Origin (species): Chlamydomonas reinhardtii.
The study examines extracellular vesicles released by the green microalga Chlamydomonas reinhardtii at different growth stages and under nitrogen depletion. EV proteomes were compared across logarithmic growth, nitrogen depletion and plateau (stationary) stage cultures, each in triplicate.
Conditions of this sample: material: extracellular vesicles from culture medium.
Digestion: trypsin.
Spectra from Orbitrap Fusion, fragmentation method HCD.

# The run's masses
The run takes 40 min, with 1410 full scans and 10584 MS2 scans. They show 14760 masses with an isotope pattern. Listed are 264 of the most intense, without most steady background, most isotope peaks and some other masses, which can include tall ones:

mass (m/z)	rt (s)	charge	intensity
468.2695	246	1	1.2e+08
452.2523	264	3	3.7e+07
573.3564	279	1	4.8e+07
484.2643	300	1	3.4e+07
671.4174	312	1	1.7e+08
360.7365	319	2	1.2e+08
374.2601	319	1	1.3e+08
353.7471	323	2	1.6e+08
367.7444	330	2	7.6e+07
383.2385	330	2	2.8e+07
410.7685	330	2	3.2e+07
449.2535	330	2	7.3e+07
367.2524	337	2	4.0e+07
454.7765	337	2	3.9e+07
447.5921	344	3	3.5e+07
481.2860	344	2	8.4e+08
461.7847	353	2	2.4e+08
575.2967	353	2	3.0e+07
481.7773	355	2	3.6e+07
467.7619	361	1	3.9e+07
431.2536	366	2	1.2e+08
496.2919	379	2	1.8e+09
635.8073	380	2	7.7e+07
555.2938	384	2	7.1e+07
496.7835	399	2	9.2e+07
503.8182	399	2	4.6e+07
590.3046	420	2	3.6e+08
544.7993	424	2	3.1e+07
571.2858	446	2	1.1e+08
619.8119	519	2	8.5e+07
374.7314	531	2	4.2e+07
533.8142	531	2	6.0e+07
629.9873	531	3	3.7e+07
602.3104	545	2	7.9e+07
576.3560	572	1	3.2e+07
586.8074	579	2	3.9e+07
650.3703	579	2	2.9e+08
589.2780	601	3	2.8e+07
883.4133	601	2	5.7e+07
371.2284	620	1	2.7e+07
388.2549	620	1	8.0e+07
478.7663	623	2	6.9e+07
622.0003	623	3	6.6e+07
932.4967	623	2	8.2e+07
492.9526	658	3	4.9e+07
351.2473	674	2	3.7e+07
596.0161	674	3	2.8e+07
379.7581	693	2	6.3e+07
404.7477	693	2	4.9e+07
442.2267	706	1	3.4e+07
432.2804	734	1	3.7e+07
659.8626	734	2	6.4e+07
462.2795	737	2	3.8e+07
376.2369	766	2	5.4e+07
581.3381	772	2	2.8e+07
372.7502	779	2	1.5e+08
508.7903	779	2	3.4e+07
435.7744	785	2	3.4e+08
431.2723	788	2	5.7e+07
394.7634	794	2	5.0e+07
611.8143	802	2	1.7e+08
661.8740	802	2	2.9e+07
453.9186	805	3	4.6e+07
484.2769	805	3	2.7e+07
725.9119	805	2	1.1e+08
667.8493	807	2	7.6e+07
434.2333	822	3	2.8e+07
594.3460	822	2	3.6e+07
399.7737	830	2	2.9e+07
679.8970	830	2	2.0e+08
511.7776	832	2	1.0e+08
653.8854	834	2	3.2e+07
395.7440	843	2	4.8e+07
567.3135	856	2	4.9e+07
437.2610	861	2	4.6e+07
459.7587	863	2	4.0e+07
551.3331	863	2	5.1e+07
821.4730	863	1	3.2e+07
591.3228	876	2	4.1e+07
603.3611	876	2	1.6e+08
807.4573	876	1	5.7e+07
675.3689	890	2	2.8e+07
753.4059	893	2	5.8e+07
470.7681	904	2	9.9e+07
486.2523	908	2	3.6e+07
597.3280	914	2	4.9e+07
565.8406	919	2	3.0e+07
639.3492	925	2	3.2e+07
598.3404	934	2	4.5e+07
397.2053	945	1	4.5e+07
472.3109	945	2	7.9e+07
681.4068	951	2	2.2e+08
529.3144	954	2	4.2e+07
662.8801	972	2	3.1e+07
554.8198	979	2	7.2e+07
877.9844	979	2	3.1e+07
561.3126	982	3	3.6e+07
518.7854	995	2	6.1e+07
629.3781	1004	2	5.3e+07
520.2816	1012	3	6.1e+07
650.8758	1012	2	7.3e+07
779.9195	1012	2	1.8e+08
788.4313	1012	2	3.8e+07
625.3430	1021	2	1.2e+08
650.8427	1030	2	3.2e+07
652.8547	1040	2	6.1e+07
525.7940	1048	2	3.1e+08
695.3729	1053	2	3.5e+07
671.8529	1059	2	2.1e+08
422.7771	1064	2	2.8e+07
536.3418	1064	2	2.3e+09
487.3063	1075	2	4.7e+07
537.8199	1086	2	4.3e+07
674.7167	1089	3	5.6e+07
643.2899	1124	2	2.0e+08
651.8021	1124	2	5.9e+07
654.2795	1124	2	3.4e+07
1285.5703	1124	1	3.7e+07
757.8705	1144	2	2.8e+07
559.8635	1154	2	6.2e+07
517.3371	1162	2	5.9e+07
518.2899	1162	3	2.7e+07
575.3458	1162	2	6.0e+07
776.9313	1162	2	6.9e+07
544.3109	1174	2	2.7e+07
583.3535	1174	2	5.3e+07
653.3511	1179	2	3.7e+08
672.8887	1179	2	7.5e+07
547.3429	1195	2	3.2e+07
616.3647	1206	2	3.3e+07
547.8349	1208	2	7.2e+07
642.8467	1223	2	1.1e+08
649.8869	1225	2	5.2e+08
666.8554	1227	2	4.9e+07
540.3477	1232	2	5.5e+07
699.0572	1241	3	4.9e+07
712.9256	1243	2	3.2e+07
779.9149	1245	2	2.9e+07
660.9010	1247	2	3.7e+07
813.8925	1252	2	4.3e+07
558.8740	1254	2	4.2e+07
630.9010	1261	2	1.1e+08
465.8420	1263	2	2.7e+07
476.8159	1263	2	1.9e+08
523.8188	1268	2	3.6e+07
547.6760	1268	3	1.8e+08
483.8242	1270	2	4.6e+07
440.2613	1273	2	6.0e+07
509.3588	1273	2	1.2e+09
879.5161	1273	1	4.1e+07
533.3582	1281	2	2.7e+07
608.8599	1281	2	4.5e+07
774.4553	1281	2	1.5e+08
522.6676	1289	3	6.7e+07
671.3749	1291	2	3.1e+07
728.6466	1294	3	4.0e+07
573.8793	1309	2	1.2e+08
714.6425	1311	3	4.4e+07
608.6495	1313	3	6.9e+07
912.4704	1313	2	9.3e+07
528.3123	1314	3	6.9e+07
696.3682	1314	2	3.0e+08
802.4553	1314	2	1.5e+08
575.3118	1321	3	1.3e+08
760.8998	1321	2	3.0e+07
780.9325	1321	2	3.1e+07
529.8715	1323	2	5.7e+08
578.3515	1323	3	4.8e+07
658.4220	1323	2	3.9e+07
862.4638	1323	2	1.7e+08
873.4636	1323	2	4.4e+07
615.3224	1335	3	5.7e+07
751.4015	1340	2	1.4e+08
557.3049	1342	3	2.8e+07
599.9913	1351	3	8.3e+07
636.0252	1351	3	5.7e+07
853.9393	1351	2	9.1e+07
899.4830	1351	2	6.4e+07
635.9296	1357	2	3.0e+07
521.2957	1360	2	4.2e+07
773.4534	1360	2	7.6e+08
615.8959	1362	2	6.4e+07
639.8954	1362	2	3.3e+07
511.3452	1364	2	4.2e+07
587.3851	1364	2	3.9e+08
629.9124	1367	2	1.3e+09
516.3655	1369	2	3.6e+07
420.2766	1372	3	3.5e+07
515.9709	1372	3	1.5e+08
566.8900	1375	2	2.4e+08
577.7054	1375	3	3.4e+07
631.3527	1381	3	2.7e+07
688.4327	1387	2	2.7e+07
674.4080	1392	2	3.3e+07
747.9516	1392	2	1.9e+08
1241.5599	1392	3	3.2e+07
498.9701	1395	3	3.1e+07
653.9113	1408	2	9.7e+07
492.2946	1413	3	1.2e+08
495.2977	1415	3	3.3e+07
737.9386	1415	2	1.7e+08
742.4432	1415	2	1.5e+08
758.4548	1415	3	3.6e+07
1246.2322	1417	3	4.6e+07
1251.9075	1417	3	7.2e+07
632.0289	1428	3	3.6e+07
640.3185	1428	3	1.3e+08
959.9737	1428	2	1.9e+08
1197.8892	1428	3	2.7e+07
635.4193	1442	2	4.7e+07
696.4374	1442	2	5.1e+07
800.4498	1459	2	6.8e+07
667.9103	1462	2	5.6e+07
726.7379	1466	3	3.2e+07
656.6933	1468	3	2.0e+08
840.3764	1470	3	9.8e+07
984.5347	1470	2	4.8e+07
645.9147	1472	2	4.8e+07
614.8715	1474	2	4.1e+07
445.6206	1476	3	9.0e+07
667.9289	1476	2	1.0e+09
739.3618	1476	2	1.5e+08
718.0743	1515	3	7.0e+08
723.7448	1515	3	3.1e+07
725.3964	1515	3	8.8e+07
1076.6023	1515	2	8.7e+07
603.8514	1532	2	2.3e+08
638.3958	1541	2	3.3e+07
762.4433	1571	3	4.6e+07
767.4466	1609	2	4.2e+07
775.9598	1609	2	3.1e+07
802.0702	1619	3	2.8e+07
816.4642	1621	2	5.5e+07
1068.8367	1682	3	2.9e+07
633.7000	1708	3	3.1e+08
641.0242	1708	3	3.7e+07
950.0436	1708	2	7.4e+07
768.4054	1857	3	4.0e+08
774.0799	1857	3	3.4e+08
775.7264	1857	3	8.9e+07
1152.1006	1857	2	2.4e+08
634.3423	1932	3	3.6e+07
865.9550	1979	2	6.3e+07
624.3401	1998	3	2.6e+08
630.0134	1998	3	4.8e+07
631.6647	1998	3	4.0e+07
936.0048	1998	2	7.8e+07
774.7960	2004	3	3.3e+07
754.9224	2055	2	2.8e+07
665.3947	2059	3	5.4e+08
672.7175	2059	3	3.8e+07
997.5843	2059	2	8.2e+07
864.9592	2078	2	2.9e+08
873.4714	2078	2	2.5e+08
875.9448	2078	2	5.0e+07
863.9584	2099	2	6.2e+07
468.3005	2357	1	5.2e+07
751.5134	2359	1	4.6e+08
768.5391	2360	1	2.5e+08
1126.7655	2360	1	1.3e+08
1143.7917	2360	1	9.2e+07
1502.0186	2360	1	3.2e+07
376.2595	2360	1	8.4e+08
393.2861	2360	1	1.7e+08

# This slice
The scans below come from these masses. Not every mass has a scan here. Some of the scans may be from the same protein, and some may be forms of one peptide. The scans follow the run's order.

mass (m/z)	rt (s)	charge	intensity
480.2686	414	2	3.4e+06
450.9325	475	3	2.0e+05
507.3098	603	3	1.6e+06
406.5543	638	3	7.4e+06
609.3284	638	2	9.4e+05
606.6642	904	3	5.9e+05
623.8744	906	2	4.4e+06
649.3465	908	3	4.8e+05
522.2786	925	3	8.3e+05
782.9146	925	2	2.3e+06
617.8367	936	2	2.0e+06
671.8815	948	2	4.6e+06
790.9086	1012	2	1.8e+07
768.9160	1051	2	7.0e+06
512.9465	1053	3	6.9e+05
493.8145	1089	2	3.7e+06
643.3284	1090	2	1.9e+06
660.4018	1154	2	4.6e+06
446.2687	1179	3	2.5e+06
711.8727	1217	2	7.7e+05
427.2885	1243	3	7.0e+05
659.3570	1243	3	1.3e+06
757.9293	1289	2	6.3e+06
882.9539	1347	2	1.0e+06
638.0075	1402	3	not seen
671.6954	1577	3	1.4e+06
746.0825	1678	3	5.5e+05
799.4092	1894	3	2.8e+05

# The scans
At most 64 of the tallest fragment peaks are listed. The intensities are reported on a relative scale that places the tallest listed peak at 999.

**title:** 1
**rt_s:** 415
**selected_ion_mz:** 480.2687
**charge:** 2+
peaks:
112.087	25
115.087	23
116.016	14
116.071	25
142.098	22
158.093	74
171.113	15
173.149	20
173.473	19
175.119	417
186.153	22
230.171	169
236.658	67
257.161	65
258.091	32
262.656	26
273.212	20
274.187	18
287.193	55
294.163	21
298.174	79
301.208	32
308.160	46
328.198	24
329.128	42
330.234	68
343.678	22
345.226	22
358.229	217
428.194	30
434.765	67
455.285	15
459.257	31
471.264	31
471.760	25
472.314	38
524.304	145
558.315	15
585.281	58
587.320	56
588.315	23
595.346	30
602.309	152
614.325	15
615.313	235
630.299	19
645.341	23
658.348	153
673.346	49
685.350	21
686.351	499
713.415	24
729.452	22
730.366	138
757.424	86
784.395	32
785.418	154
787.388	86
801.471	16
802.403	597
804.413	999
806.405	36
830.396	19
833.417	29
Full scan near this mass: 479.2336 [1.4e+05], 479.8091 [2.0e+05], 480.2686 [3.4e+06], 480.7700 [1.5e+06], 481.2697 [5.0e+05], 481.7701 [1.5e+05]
Annotated peaks: 112.09 = imm. R-NH3; 158.09 = y1-NH3; 175.12 = y1; 230.17 = whole tag; 257.16 = y2-NH3; 274.19 = y2; 287.19 = b1; 328.20 = y3-NH3; 329.13 = internal APC[Carbamidomethyl]; 330.23 = a2; 345.23 = y3; 358.23 = b2; 428.19 = internal PC[Carbamidomethyl]AV; 455.29 = b3; 471.26 = p-H2O^2; 471.76 = p-NH3^2; 585.28 = y5-NH3; 587.32 = a4; 602.31 = y5; 615.31 = b4; 673.35 = y6; 686.35 = b5; 757.42 = a6; 785.42 = b6
Candidate sequences:
* [TMT6plex]-GAPC[Carbamidomethyl]AVR [confident, 99%]

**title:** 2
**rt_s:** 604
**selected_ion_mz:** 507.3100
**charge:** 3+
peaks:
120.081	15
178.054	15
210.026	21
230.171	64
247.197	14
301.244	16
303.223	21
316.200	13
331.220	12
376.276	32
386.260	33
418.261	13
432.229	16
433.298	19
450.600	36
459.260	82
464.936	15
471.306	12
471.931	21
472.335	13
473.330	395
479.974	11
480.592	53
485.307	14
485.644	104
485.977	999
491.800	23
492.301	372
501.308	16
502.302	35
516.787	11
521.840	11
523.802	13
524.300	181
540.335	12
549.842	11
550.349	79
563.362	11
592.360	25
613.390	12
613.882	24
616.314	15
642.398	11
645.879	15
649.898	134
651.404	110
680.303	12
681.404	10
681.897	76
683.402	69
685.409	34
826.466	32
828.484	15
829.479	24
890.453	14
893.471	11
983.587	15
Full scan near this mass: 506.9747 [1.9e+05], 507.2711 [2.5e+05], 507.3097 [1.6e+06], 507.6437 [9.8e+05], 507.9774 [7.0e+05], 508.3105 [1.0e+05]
Annotated peaks: 230.17 = whole tag; 303.22 = a1; 331.22 = b1; 376.28 = y1; 418.26 = b3^2; 473.33 = y2; 485.98 = p-CH4SO^3; 501.31 = p-H2O^3; 521.84 = y5^2; 524.30 = b5^2; 685.41 = y4
Candidate sequences:
* [TMT6plex]-TM[Oxidation]K[TMT6plex]PDPK[TMT6plex] [confident, 99%]

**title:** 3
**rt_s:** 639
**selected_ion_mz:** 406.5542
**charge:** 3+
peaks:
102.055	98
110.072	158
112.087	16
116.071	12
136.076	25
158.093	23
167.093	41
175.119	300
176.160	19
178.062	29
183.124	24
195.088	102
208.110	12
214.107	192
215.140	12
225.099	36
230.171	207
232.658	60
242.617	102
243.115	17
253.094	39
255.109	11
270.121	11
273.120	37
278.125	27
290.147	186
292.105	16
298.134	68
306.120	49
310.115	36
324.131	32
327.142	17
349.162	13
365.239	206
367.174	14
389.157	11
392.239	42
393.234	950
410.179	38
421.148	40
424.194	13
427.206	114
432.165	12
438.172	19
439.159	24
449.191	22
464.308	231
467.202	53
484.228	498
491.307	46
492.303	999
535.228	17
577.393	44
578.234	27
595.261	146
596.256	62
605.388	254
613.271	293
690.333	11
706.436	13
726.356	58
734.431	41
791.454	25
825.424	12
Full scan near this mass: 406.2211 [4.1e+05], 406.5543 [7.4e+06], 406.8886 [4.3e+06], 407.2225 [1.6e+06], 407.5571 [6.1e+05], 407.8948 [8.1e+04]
Annotated peaks: 102.06 = imm. E; 110.07 = imm. H; 112.09 = imm. R-NH3; 136.08 = imm. Y; 158.09 = y1-NH3; 167.09 = internal GH-CO; 175.12 = y1; 195.09 = internal GH; 214.11 = y3^2; 225.10 = internal HD-CO; 230.17 = whole tag; 242.62 = y4^2; 253.09 = internal HD; 273.12 = y2-NH3; 290.15 = y2; 298.13 = y5-H2O^2; 306.12 = internal EGH-H2O; 310.12 = internal GHD; 324.13 = internal EGH; 365.24 = a1; 393.23 = b1; 410.18 = y3-NH3; 427.21 = y3; 439.16 = internal EGHD; 464.31 = a2; 467.20 = y4-NH3; 484.23 = y4; 492.30 = b2; 577.39 = a3; 595.26 = y5-H2O; 605.39 = b3; 613.27 = y5; 706.44 = a4; 726.36 = y6; 734.43 = b4; 791.45 = b5; 825.42 = y7
Candidate sequences:
* [TMT6plex]-YVLEGHDR [confident, 99%]

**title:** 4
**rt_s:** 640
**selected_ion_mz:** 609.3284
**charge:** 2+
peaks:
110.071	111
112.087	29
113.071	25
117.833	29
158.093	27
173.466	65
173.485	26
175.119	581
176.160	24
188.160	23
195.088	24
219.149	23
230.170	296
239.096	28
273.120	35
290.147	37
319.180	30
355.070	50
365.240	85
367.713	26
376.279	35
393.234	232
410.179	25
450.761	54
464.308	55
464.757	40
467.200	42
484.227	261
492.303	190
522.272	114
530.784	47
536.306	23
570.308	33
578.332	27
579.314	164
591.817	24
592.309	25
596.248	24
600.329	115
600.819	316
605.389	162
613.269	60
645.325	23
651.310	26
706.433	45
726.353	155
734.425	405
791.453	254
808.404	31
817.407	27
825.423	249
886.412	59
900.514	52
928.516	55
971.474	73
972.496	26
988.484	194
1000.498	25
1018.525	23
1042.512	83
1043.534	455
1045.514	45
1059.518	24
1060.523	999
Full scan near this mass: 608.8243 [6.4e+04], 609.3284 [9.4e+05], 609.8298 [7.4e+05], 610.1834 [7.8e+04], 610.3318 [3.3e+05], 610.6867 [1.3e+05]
Same neutral mass as scan 3, at another charge and at about the same time. Shared peaks include scan 3's b4, b5, y1, y2, y4, y5, y6 and y7.
Annotated peaks: 110.07 = imm. H; 112.09 = imm. R-NH3; 158.09 = y1-NH3; 175.12 = y1; 195.09 = internal GH; 230.17 = whole tag; 273.12 = y2-NH3; 290.15 = y2; 365.24 = a1; 393.23 = b1; 410.18 = y3-NH3; 464.31 = a2; 464.76 = b6^2; 467.20 = y4-NH3; 484.23 = y4; 492.30 = b2; 522.27 = b7^2; 596.25 = y5-NH3; 600.33 = p-H2O^2; 600.82 = p-NH3^2; 605.39 = b3; 613.27 = y5; 706.43 = a4; 726.35 = y6; 734.43 = b4; 791.45 = b5; 825.42 = y7; 900.51 = a6; 928.52 = b6; 1043.53 = b7
Candidate sequences:
* [TMT6plex]-YVLEGHDR [confident, 99%]

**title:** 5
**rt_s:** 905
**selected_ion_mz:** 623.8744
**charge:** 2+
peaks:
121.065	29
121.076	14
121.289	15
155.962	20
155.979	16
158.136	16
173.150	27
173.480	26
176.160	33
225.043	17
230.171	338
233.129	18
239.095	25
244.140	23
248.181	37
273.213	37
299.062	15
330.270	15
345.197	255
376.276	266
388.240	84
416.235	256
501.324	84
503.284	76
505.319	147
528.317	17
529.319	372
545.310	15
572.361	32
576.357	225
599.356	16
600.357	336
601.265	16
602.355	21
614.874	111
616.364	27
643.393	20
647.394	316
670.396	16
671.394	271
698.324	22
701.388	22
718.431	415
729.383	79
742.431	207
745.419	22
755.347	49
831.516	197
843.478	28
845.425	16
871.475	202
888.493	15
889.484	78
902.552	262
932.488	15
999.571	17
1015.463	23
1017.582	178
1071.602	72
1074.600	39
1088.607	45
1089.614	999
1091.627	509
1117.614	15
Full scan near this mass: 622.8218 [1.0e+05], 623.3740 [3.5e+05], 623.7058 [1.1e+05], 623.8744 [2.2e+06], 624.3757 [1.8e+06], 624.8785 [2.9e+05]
Annotated peaks: 230.17 = whole tag; 345.20 = b1; 376.28 = y1; 388.24 = a2; 416.24 = b2; 501.32 = a3; 505.32 = y2; 529.32 = b3; 572.36 = a4; 576.36 = y3; 600.36 = b4; 614.87 = p-H2O^2; 647.39 = y4; 671.39 = b5; 718.43 = y5; 742.43 = b6; 831.52 = y6; 843.48 = a7; 871.48 = b7; 902.55 = y7
Candidate sequences:
* [TMT6plex]-DALAAAEK[TMT6plex] [confident, 99%]

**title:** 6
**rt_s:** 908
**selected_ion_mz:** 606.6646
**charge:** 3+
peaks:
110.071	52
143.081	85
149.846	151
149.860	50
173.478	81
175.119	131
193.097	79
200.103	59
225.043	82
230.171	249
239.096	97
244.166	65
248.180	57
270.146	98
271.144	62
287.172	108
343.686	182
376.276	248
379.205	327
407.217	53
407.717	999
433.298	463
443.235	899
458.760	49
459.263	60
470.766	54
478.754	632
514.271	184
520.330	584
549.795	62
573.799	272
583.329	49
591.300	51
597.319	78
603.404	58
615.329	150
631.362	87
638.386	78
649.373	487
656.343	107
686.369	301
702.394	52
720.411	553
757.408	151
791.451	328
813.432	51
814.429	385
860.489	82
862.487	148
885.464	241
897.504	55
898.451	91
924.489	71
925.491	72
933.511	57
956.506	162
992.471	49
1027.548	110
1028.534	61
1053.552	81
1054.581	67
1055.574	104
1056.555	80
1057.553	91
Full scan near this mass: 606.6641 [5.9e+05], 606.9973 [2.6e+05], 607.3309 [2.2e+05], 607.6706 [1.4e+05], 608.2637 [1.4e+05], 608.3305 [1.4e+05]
Annotated peaks: 143.08 = internal AA; 200.10 = internal AAG; 230.17 = whole tag; 376.28 = y1; 433.30 = y2; 520.33 = y3; 597.32 = b4-H2O; 615.33 = b4; 631.36 = y4-H2O; 649.37 = y4; 686.37 = b5; 702.39 = y5-H2O; 720.41 = y5; 757.41 = b6; 791.45 = y6; 814.43 = b7; 862.49 = y7; 885.46 = b8; 933.51 = y8; 956.51 = b9; 1027.55 = b10
Candidate sequences:
* [TMT6plex]-QDAAAAGAAAAAESGK[TMT6plex] [confident, 99%]

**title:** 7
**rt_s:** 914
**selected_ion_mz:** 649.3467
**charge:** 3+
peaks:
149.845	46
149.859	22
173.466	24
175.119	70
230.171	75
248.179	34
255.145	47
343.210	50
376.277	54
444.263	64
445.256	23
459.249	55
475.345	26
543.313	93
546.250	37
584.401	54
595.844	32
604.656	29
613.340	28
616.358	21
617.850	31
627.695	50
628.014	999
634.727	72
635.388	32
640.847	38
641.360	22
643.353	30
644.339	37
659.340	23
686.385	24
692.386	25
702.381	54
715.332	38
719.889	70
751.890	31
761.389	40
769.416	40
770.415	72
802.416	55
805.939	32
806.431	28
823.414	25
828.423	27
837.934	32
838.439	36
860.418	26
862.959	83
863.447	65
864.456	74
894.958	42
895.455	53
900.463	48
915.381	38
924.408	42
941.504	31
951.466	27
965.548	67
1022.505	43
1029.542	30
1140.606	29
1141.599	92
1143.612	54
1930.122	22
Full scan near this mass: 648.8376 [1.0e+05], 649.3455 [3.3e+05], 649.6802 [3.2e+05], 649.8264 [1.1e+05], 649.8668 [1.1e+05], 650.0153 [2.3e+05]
Annotated peaks: 175.12 = y1; 230.17 = whole tag; 255.15 = y2-NH3; 343.21 = y3; 444.26 = b2; 459.25 = b6^2; 628.01 = p-CH4SO^3; 686.39 = y6; 719.89 = y13-CH4SO^2; 751.89 = y13^2; 761.39 = b5; 802.42 = b12^2; 837.93 = b13^2; 838.44 = b13^2+i; 900.46 = b6-NH3; 965.55 = y9-CH4SO; 1029.54 = y9
Candidate sequences:
* [TMT6plex]-VDTSERPVM[Oxidation]LTEAPR [confident, 99%]

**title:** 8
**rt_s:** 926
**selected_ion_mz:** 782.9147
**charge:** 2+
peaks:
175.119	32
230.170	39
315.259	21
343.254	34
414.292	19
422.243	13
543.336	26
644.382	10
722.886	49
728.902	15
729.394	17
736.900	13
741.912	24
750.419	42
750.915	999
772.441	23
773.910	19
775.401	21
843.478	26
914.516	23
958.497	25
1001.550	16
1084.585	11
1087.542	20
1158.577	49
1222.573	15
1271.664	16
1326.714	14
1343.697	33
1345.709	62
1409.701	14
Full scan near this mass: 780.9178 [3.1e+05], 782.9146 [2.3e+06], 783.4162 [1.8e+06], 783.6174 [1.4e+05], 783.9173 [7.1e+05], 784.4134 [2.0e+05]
Annotated peaks: 175.12 = y1; 230.17 = whole tag; 315.26 = a1; 343.25 = b1; 414.29 = b2; 543.34 = b3; 644.38 = b4; 729.39 = y7-CH4SO; 750.92 = p-CH4SO^2; 772.44 = b5; 773.91 = p-H2O^2; 843.48 = b6; 914.52 = b7; 958.50 = y9-CH4SO; 1001.55 = b8; 1084.59 = b9-CH4SO; 1087.54 = y10-CH4SO; 1158.58 = y11-CH4SO; 1222.57 = y11; 1326.71 = b11-CH4SO
Candidate sequences:
* [TMT6plex]-LAETQAASM[Oxidation]IER [confident, 99%]

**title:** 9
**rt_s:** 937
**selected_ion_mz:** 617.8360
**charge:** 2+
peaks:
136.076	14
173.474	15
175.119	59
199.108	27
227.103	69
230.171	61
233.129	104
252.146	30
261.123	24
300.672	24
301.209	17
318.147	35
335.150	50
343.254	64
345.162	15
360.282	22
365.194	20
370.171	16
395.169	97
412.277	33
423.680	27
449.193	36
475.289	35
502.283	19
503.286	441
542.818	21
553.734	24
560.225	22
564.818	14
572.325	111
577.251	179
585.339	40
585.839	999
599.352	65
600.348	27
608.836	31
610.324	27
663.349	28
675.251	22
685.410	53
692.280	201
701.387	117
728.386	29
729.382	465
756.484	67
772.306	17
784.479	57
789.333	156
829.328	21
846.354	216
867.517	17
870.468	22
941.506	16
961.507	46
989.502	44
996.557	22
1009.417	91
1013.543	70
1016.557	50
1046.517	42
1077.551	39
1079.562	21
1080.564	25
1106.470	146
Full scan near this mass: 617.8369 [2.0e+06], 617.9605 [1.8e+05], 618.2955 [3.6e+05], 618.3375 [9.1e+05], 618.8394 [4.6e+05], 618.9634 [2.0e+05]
Annotated peaks: 175.12 = y1; 230.17 = whole tag; 301.21 = b1; 572.33 = b4; 585.84 = p-CH4SO^2; 599.35 = y5-CH4SO; 608.84 = p-H2O^2; 663.35 = y5; 685.41 = b5; 756.48 = a6; 784.48 = b6; 867.52 = b7-CH4SO; 870.47 = y8-CH4SO; 996.56 = b8-CH4SO
Candidate sequences:
* [TMT6plex]-AGVDLVM[Oxidation]ER [fairly confident, 90%]

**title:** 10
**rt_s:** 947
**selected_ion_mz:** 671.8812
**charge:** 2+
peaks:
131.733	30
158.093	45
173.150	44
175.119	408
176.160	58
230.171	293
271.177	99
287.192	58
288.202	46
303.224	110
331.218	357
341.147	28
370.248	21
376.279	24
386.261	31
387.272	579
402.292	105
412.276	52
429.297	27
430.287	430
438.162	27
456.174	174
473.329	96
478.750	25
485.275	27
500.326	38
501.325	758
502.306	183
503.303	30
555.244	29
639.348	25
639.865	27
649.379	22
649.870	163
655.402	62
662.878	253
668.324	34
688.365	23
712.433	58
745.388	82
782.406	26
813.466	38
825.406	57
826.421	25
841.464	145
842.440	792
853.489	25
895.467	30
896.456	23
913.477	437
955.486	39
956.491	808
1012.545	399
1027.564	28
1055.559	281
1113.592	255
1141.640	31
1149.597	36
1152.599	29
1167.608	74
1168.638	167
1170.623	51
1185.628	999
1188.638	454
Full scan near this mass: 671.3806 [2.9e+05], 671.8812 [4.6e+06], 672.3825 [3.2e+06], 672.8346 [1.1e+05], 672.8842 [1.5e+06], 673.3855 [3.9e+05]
Annotated peaks: 158.09 = y1-NH3; 175.12 = y1; 230.17 = whole tag; 271.18 = y2-NH3; 288.20 = y2; 303.22 = a1; 331.22 = b1; 341.15 = internal PGGE; 370.25 = y3-NH3; 387.27 = y3; 402.29 = a2; 412.28 = b2-H2O; 430.29 = b2; 456.17 = internal PGGED; 473.33 = a3; 485.28 = y4-NH3; 501.33 = b3; 555.24 = internal PGGEDV; 655.40 = b5; 662.88 = p-H2O^2; 688.37 = y6; 745.39 = y7; 813.47 = a7; 825.41 = y8-NH3; 841.46 = b7; 842.44 = y8; 895.47 = y9-H2O; 896.46 = y9-NH3; 913.48 = y9; 956.49 = b8; 1012.55 = y10; 1027.56 = a9; 1055.56 = b9; 1168.64 = b10
Candidate sequences:
* [TMT6plex]-TVAPGGEDVLR [confident, 99%]

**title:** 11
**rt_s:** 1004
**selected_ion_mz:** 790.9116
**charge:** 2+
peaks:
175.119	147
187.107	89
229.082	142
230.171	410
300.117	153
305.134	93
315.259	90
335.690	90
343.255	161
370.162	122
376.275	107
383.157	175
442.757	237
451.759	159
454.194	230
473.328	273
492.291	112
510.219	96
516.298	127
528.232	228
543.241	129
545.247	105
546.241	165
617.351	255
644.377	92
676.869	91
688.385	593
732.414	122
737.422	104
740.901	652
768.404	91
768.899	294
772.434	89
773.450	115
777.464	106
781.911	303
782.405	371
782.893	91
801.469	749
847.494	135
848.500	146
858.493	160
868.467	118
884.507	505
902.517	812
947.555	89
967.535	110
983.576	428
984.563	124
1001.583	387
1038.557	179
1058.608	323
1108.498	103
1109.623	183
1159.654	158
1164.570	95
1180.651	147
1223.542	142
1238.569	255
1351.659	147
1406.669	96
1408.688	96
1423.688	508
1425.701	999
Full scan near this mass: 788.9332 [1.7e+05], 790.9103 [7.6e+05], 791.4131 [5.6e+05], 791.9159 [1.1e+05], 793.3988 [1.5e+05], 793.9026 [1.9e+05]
Annotated peaks: 175.12 = y1; 230.17 = whole tag; 315.26 = a1; 343.26 = b1; 644.38 = b4; 772.43 = b5; 781.91 = p-H2O^2; 782.41 = p-NH3^2; 1164.57 = b9; 1238.57 = y11
Candidate sequences:
* [TMT6plex]-LAETQAASM[Dioxidation]IER [tentative, 40%]
* other [tentative, 60%]

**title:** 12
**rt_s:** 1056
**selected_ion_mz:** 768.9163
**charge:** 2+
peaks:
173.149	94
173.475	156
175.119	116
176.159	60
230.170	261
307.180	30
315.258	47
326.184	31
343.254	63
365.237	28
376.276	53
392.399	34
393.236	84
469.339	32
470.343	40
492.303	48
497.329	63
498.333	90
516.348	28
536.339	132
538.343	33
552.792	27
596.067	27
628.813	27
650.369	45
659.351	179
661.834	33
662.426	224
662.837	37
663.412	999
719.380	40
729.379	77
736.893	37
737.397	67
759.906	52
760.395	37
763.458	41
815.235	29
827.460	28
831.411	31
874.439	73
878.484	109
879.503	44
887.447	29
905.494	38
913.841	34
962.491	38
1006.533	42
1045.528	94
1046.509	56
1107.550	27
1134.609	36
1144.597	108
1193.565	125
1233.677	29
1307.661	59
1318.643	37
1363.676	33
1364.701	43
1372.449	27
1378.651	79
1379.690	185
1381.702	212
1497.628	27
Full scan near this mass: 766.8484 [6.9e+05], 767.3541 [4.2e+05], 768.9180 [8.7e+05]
Annotated peaks: 175.12 = y1; 230.17 = whole tag; 365.24 = a1; 393.24 = b1; 492.30 = b2; 650.37 = b4; 659.35 = y5; 759.91 = p-H2O^2; 760.40 = p-NH3^2; 763.46 = b5; 878.48 = b6; 887.45 = y7; 1006.53 = b7; 1045.53 = y9; 1134.61 = b8; 1144.60 = y10; 1233.68 = b9
Candidate sequences:
* [TMT6plex]-YVSAIDQQVER [confident, 99%]

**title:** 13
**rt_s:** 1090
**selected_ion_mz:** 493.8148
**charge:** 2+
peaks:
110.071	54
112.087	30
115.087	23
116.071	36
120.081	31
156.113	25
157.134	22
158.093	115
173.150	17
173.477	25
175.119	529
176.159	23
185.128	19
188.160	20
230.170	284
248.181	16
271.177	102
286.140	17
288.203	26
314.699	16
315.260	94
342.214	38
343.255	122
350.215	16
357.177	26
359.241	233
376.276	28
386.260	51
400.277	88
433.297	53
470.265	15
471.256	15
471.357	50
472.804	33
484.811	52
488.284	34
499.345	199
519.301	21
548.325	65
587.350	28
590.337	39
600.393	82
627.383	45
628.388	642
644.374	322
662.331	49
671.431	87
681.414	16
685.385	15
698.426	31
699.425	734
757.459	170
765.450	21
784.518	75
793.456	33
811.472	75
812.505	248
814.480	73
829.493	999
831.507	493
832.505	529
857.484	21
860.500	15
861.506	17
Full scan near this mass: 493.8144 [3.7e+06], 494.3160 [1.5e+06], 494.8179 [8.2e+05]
Annotated peaks: 112.09 = imm. R-NH3; 157.13 = internal AL-CO; 158.09 = y1-NH3; 175.12 = y1; 185.13 = internal AL; 230.17 = whole tag; 271.18 = y2-NH3; 286.14 = internal GVE; 288.20 = y2; 315.26 = a1; 342.21 = y3-NH3; 343.26 = b1; 357.18 = internal GVEA; 359.24 = y3; 400.28 = b2; 471.26 = y4-NH3; 484.81 = p-H2O^2; 488.28 = y4; 499.35 = b3; 587.35 = y5; 600.39 = a4; 628.39 = b4; 644.37 = y6; 671.43 = a5; 681.41 = b5-H2O; 699.43 = b5; 784.52 = a6; 812.51 = b6
Candidate sequences:
* [TMT6plex]-LGVEALR [confident, 99%]

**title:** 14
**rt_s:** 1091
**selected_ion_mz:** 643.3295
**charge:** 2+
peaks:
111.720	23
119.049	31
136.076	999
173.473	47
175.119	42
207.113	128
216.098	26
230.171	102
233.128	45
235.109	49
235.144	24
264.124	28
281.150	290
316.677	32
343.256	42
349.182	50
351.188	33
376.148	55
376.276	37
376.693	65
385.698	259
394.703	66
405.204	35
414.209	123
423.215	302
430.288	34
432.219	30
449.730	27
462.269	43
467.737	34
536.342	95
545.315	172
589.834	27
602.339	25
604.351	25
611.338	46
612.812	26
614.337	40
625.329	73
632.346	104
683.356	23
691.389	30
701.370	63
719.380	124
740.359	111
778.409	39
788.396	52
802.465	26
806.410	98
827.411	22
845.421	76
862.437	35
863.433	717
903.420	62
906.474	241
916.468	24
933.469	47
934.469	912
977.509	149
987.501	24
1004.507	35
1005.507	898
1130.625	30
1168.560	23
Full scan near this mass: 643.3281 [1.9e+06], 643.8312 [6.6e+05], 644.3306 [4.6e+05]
Annotated peaks: 136.08 = imm. Y; 207.11 = internal AY-CO; 216.10 = internal SGA; 230.17 = whole tag; 235.11 = internal AY; 281.15 = y2; 343.26 = b1; 430.29 = b2; 545.32 = b3; 604.35 = a4; 614.34 = b4-H2O; 632.35 = b4; 701.37 = b5-H2O; 719.38 = b5; 788.40 = b6-H2O; 806.41 = b6; 845.42 = b7-H2O; 863.43 = b7; 906.47 = a8; 916.47 = b8-H2O; 934.47 = b8; 977.51 = a9; 987.50 = b9-H2O; 1005.51 = b9; 1168.56 = b10
Candidate sequences:
* [TMT6plex]-LSDSSSGAAYV [confident, 99%]

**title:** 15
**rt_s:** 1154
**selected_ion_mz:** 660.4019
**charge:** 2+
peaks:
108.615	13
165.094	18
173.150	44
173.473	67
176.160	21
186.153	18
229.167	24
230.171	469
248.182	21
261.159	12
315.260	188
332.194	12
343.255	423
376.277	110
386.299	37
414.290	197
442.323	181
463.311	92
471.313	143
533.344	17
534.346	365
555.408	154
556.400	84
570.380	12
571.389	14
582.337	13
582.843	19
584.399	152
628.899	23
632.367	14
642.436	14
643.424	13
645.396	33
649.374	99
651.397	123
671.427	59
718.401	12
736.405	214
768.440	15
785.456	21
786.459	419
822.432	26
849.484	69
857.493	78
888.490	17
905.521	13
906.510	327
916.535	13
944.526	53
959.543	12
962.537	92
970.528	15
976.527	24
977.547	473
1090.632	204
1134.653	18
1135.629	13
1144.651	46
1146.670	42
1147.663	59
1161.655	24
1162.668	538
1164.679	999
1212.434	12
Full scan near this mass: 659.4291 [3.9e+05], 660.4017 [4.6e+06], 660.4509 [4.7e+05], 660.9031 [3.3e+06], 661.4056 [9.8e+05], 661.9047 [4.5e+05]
Annotated peaks: 230.17 = whole tag; 315.26 = a1; 343.26 = b1; 376.28 = y1; 386.30 = a2; 414.29 = b2; 463.31 = y2; 471.31 = b3; 534.35 = y3; 556.40 = a4; 584.40 = b4; 649.37 = y4; 651.40 = p-H2O^2; 671.43 = b5; 718.40 = y5-H2O; 736.41 = y5; 768.44 = b6-H2O; 786.46 = b6; 849.48 = y6; 857.49 = b7; 906.51 = y7; 916.54 = a8; 944.53 = b8; 959.54 = y8-H2O; 977.55 = y8
Candidate sequences:
* [TMT6plex]-LAGLSDASK[TMT6plex] [confident, 99%]

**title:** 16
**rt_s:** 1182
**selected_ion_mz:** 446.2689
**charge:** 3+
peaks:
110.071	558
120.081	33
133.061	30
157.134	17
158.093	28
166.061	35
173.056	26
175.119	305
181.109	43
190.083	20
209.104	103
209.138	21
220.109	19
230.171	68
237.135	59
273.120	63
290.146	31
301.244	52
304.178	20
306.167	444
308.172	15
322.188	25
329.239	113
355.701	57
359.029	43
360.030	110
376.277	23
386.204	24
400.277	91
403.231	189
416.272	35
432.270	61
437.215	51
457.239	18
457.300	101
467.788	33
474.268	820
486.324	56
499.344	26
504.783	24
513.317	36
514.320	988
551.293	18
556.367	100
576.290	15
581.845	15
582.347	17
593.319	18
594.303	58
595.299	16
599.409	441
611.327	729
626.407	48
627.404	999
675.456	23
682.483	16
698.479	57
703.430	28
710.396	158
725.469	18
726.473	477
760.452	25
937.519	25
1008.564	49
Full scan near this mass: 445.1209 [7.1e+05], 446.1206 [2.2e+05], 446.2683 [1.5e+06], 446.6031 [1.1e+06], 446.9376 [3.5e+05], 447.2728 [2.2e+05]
Annotated peaks: 110.07 = imm. H; 158.09 = y1-NH3; 175.12 = y1; 181.11 = internal HA-CO; 209.10 = internal HA; 209.14 = internal VH-CO; 230.17 = whole tag; 237.14 = internal VH; 273.12 = y2-NH3; 290.15 = y2; 301.24 = a1; 306.17 = y5^2; 308.17 = internal VHA; 322.19 = internal HAL; 329.24 = b1; 355.70 = y6^2; 386.20 = y3-NH3; 400.28 = b2; 403.23 = y3; 432.27 = b7^2; 437.22 = internal HALD; 457.24 = y4-NH3; 457.30 = b3; 467.79 = b8^2; 474.27 = y4; 486.32 = a4; 504.78 = y10^2; 514.32 = b4; 581.85 = b10^2; 582.35 = b10^2+i; 593.32 = y5-H2O; 594.30 = y5-NH3; 599.41 = a5; 611.33 = y5; 627.40 = b5; 698.48 = a6; 710.40 = y6; 726.47 = b6; 937.52 = y9; 1008.56 = y10
Candidate sequences:
* [TMT6plex]-VAGGIVHALDR [confident, 99%]

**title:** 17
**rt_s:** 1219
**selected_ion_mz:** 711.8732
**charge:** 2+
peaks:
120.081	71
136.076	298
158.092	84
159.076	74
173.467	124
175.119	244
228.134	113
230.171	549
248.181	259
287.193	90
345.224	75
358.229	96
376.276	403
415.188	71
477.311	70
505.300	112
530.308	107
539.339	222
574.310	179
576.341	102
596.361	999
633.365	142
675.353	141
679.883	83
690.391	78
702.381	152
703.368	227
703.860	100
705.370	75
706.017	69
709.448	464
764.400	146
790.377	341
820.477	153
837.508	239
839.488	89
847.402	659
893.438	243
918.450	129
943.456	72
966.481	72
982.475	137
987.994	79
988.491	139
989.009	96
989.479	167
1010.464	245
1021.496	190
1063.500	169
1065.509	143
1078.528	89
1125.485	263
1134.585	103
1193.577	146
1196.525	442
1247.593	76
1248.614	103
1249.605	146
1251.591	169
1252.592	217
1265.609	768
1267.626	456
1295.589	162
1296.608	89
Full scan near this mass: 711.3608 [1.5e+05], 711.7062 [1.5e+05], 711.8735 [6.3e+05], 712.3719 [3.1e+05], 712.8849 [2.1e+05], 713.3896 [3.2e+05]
Annotated peaks: 120.08 = imm. F; 158.09 = y1-NH3; 175.12 = y1; 230.17 = whole tag; 287.19 = b1; 358.23 = b2; 477.31 = a3; 505.30 = b3; 530.31 = y4; 576.34 = b4; 633.37 = b5; 703.37 = p-NH3^2; 764.40 = b6; 790.38 = y6; 847.40 = y7; 893.44 = b7; 918.45 = y8; 1021.50 = b8; 1065.51 = y9; 1134.59 = b9; 1248.61 = b10
Candidate sequences:
* [TMT6plex]-GAFAGMEQLNR [confident, 99%]

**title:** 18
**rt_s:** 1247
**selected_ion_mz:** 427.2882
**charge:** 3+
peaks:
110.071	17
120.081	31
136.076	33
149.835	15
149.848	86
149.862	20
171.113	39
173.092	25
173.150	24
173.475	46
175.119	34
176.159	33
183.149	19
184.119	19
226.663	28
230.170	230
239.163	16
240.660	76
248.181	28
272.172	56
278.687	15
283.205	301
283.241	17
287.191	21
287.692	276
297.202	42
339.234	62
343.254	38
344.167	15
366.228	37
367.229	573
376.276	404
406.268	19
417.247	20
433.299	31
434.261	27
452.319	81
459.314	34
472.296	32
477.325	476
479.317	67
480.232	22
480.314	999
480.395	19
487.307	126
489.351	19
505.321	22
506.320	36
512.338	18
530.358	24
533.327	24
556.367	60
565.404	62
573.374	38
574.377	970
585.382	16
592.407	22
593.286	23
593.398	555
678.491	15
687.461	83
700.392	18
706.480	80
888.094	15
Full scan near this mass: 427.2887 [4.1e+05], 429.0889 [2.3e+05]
Annotated peaks: 110.07 = imm. H; 184.12 = b1^2; 230.17 = whole tag; 239.16 = y2^2; 240.66 = b2^2; 278.69 = y3-H2O^2; 287.69 = y3^2; 297.20 = b3^2; 339.23 = a1; 367.23 = b1; 376.28 = y1; 452.32 = a2; 459.31 = y2-H2O; 477.33 = y2; 480.31 = b2; 556.37 = y3-H2O; 565.40 = a3; 574.38 = y3; 593.40 = b3; 678.49 = a4; 687.46 = y4; 706.48 = b4
Candidate sequences:
* [TMT6plex]-HLILPTK[TMT6plex] [confident, 99%]

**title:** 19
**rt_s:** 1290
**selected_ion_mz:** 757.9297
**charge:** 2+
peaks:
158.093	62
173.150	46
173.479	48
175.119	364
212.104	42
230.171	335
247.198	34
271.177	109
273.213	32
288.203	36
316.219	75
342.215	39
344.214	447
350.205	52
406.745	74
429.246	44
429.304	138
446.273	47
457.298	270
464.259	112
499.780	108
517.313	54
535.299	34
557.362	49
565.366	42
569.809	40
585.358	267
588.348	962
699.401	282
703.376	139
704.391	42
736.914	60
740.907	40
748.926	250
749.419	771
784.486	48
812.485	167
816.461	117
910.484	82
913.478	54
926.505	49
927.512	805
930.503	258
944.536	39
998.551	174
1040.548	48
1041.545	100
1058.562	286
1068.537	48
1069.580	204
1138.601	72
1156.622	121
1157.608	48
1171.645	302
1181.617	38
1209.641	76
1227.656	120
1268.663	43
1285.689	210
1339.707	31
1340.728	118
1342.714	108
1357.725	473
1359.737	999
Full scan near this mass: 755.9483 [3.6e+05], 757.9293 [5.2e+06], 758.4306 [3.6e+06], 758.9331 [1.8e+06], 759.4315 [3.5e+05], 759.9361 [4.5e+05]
Annotated peaks: 158.09 = y1-NH3; 175.12 = y1; 230.17 = whole tag; 271.18 = y2-NH3; 288.20 = y2; 316.22 = a1; 342.22 = y3-NH3; 344.21 = b1; 429.25 = y4-NH3; 429.30 = a2; 446.27 = y4; 457.30 = b2; 517.31 = y5; 557.36 = a3; 585.36 = b3; 588.35 = y6; 699.40 = b4; 703.38 = y7; 748.93 = p-H2O^2; 749.42 = p-NH3^2; 784.49 = a5; 812.49 = b5; 816.46 = y8; 910.48 = b6-NH3; 913.48 = y9-NH3; 927.51 = b6; 930.50 = y9; 998.55 = b7; 1040.55 = y10-H2O; 1041.55 = y10-NH3; 1058.56 = y10; 1069.58 = b8; 1138.60 = b9-H2O; 1156.62 = b9; 1171.65 = y11; 1209.64 = b10-H2O; 1227.66 = b10
Candidate sequences:
* [TMT6plex]-NLQNLDAASALR [confident, 99%]

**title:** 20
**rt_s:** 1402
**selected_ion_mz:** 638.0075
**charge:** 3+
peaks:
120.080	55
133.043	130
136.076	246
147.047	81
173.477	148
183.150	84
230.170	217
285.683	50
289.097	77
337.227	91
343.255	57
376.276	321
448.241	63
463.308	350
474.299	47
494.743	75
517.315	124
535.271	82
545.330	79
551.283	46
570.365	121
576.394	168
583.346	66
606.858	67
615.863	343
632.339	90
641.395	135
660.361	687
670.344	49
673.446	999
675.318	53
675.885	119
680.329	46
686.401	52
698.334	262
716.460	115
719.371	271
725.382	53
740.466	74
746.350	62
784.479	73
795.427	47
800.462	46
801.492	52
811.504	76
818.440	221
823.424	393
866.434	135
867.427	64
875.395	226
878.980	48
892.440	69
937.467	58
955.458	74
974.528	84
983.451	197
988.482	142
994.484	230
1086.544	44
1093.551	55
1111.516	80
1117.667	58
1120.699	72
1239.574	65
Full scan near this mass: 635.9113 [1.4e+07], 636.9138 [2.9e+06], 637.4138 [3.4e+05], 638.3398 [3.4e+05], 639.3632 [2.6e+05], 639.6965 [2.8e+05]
Annotated peaks: 133.04 = imm. C(cam); 136.08 = imm. Y; 230.17 = whole tag; 289.10 = internal C[Carbamidomethyl]Q; 337.23 = y4^2; 343.26 = b1; 376.28 = y1; 463.31 = y2; 474.30 = b2; 545.33 = b3; 576.39 = y3; 632.34 = p-NH3^3; 660.36 = b4; 673.45 = y4; 784.48 = y5-NH3; 795.43 = a5; 823.42 = b5; 955.46 = a6; 983.45 = b6; 1111.52 = b7; 1239.57 = b8
Candidate sequences:
* [TMT6plex]-IMADYC[Carbamidomethyl]QQPLSK[TMT6plex] [confident, 99%]

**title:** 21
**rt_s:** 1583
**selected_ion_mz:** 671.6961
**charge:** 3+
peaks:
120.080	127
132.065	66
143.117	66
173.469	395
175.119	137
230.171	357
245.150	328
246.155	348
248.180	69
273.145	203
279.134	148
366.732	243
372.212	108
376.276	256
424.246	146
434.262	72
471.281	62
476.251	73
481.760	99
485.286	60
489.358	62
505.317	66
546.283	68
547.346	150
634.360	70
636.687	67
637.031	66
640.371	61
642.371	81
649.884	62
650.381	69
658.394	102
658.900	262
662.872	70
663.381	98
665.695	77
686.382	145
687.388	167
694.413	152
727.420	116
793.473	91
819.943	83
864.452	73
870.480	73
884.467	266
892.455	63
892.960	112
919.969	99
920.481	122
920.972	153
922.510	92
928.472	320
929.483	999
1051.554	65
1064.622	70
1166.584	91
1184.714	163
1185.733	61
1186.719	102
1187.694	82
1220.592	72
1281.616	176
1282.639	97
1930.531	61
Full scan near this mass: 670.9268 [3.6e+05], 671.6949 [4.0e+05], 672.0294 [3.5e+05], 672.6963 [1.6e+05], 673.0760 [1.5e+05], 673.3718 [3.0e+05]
Annotated peaks: 120.08 = imm. F; 175.12 = y1; 230.17 = whole tag; 246.16 = y2; 366.73 = y4^2; 424.25 = y5^2; 434.26 = b2; 481.76 = y6^2; 546.28 = y7^2; 547.35 = b3; 665.70 = p-H2O^3; 694.41 = b4; 793.47 = b5; 819.94 = b10^2; 884.47 = b11^2; 919.97 = b12^2; 922.51 = b6; 1051.55 = b7; 1166.58 = b8; 1220.59 = y8; 1281.62 = b9
Candidate sequences:
* [TMT6plex]-GFLFVEEDDK[TMT6plex]EAR [confident, 99%]

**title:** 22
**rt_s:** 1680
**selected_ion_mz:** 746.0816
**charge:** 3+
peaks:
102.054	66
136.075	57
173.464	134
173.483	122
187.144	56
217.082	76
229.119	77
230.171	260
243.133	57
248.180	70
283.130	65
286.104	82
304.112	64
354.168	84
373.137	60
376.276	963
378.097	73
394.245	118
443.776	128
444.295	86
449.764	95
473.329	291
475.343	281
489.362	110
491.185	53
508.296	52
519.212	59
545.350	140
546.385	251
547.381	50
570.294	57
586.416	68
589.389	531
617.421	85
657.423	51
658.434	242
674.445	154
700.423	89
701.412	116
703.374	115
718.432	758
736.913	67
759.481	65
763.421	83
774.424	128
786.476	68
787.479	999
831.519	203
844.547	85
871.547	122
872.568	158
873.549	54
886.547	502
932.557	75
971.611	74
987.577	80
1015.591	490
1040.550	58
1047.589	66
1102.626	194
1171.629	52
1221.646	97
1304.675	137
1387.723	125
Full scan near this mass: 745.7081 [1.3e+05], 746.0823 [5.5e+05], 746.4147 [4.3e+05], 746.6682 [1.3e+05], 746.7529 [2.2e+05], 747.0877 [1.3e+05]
Annotated peaks: 102.05 = imm. E; 217.08 = internal ES; 229.12 = internal EV; 230.17 = whole tag; 243.13 = internal LE; 286.10 = internal ESS-H2O; 304.11 = internal ESS; 376.28 = y1; 444.30 = b2; 475.34 = y2; 545.35 = b3; 589.39 = y3; 658.43 = b4; 700.42 = y4-H2O; 701.41 = y4-NH3; 718.43 = y4; 759.48 = a5; 787.48 = b5; 831.52 = y5; 886.55 = b6; 932.56 = y6; 1015.59 = b7; 1047.59 = y7; 1102.63 = b8; 1171.63 = b9-H2O; 1221.65 = y9; 1304.68 = b10; 1387.72 = b11-H2O
Candidate sequences:
* [TMT6plex]-TITLEVESSDTIENVK[TMT6plex] [confident, 99%]

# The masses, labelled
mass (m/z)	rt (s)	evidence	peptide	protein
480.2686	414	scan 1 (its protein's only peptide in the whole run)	[TMT6plex]-GAPC[Carbamidomethyl]AVR	FAD-binding PCMH-type domain-containing protein (A0A2K3DXI0) (rests on one peptide)
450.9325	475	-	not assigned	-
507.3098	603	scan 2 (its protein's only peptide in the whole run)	[TMT6plex]-TM[Oxidation]K[TMT6plex]PDPK[TMT6plex]	thioredoxin peroxidase (rests on one peptide)
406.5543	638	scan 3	[TMT6plex]-YVLEGHDR	Coatomer subunit alpha (A0A2K3CZA0)
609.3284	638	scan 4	[TMT6plex]-YVLEGHDR	Coatomer subunit alpha (A0A2K3CZA0)
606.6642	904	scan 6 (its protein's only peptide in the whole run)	[TMT6plex]-QDAAAAGAAAAAESGK[TMT6plex]	tRNA (guanine-N(7)-)-methyltransferase non-catalytic subunit (A0A2K3DHL4) (rests on one peptide)
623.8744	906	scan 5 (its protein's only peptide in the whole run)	[TMT6plex]-DALAAAEK[TMT6plex]	Rubisco LSMT substrate-binding domain-containing protein (A0A2K3DDP1) (rests on one peptide)
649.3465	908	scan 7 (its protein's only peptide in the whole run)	[TMT6plex]-VDTSERPVM[Oxidation]LTEAPR	ACT2 (rests on one peptide)
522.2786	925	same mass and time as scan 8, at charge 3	[TMT6plex]-LAETQAASM[Oxidation]IER	Uncharacterized protein (A0A2K3D9Y6)
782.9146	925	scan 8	[TMT6plex]-LAETQAASM[Oxidation]IER	Uncharacterized protein (A0A2K3D9Y6)
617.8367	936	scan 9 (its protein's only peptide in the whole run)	[TMT6plex]-AGVDLVM[Oxidation]ER	DnaJ-like protein (A0A2K3CNY6) (rests on one peptide)
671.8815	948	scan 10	[TMT6plex]-TVAPGGEDVLR	Coatomer subunit alpha (A0A2K3CZA0)
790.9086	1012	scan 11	[TMT6plex]-LAETQAASM[Dioxidation]IER (only a guess)	Uncharacterized protein (A0A2K3D9Y6), if the peptide is right
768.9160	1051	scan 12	[TMT6plex]-YVSAIDQQVER	IFT20
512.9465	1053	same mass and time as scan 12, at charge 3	[TMT6plex]-YVSAIDQQVER	IFT20
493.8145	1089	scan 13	[TMT6plex]-LGVEALR	Coatomer subunit alpha (A0A2K3CZA0)
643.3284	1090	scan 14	[TMT6plex]-LSDSSSGAAYV	IFT20
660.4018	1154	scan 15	[TMT6plex]-LAGLSDASK[TMT6plex]	Uncharacterized protein (A0A2K3D9Y6)
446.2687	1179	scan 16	[TMT6plex]-VAGGIVHALDR	Coatomer subunit alpha (A0A2K3CZA0)
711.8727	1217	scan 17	[TMT6plex]-GAFAGMEQLNR	Uncharacterized protein (A0A2K3CS00)
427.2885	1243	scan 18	[TMT6plex]-HLILPTK[TMT6plex]	Uncharacterized protein (A0A2K3CS00)
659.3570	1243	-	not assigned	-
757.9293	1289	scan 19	[TMT6plex]-NLQNLDAASALR	Uncharacterized protein (A0A2K3D9Y6)
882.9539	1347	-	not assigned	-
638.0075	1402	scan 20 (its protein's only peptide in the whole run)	[TMT6plex]-IMADYC[Carbamidomethyl]QQPLSK[TMT6plex]	ATP-dependent Clp protease proteolytic subunit (A8IJ60) (rests on one peptide)
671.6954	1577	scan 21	[TMT6plex]-GFLFVEEDDK[TMT6plex]EAR	Uncharacterized protein (A0A2K3D9Y6)
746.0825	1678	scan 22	[TMT6plex]-TITLEVESSDTIENVK[TMT6plex]	UBI1
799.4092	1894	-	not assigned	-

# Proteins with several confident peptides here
- Scans 3, 4, 10, 13 and 16: 4 peptides of Coatomer subunit alpha (CHLRE_13g565850v5, A0A2K3CZA0). These scans cover residues 171-181, 199-206, 576-586 and 680-686 of its 1245 residues.
- Scans 8, 15, 19 and 21: 4 peptides of Uncharacterized protein (CHLRE_10g432450v5, A0A2K3D9Y6). These scans cover residues 287-299, 1028-1048 and 1286-1297 of its 1577 residues. Scan 11 may belong here too.
- Scans 12 and 14: 2 peptides of Intraflagellar transport particle protein IFT20 (IFT20, Q8LLV9). These scans cover residues 51-61 and 125-135 of its 135 residues.
- Scans 17 and 18: 2 peptides of Uncharacterized protein (CHLRE_17g744147v5, A0A2K3CS00). These scans cover residues 488-498 and 1306-1312 of its 2168 residues.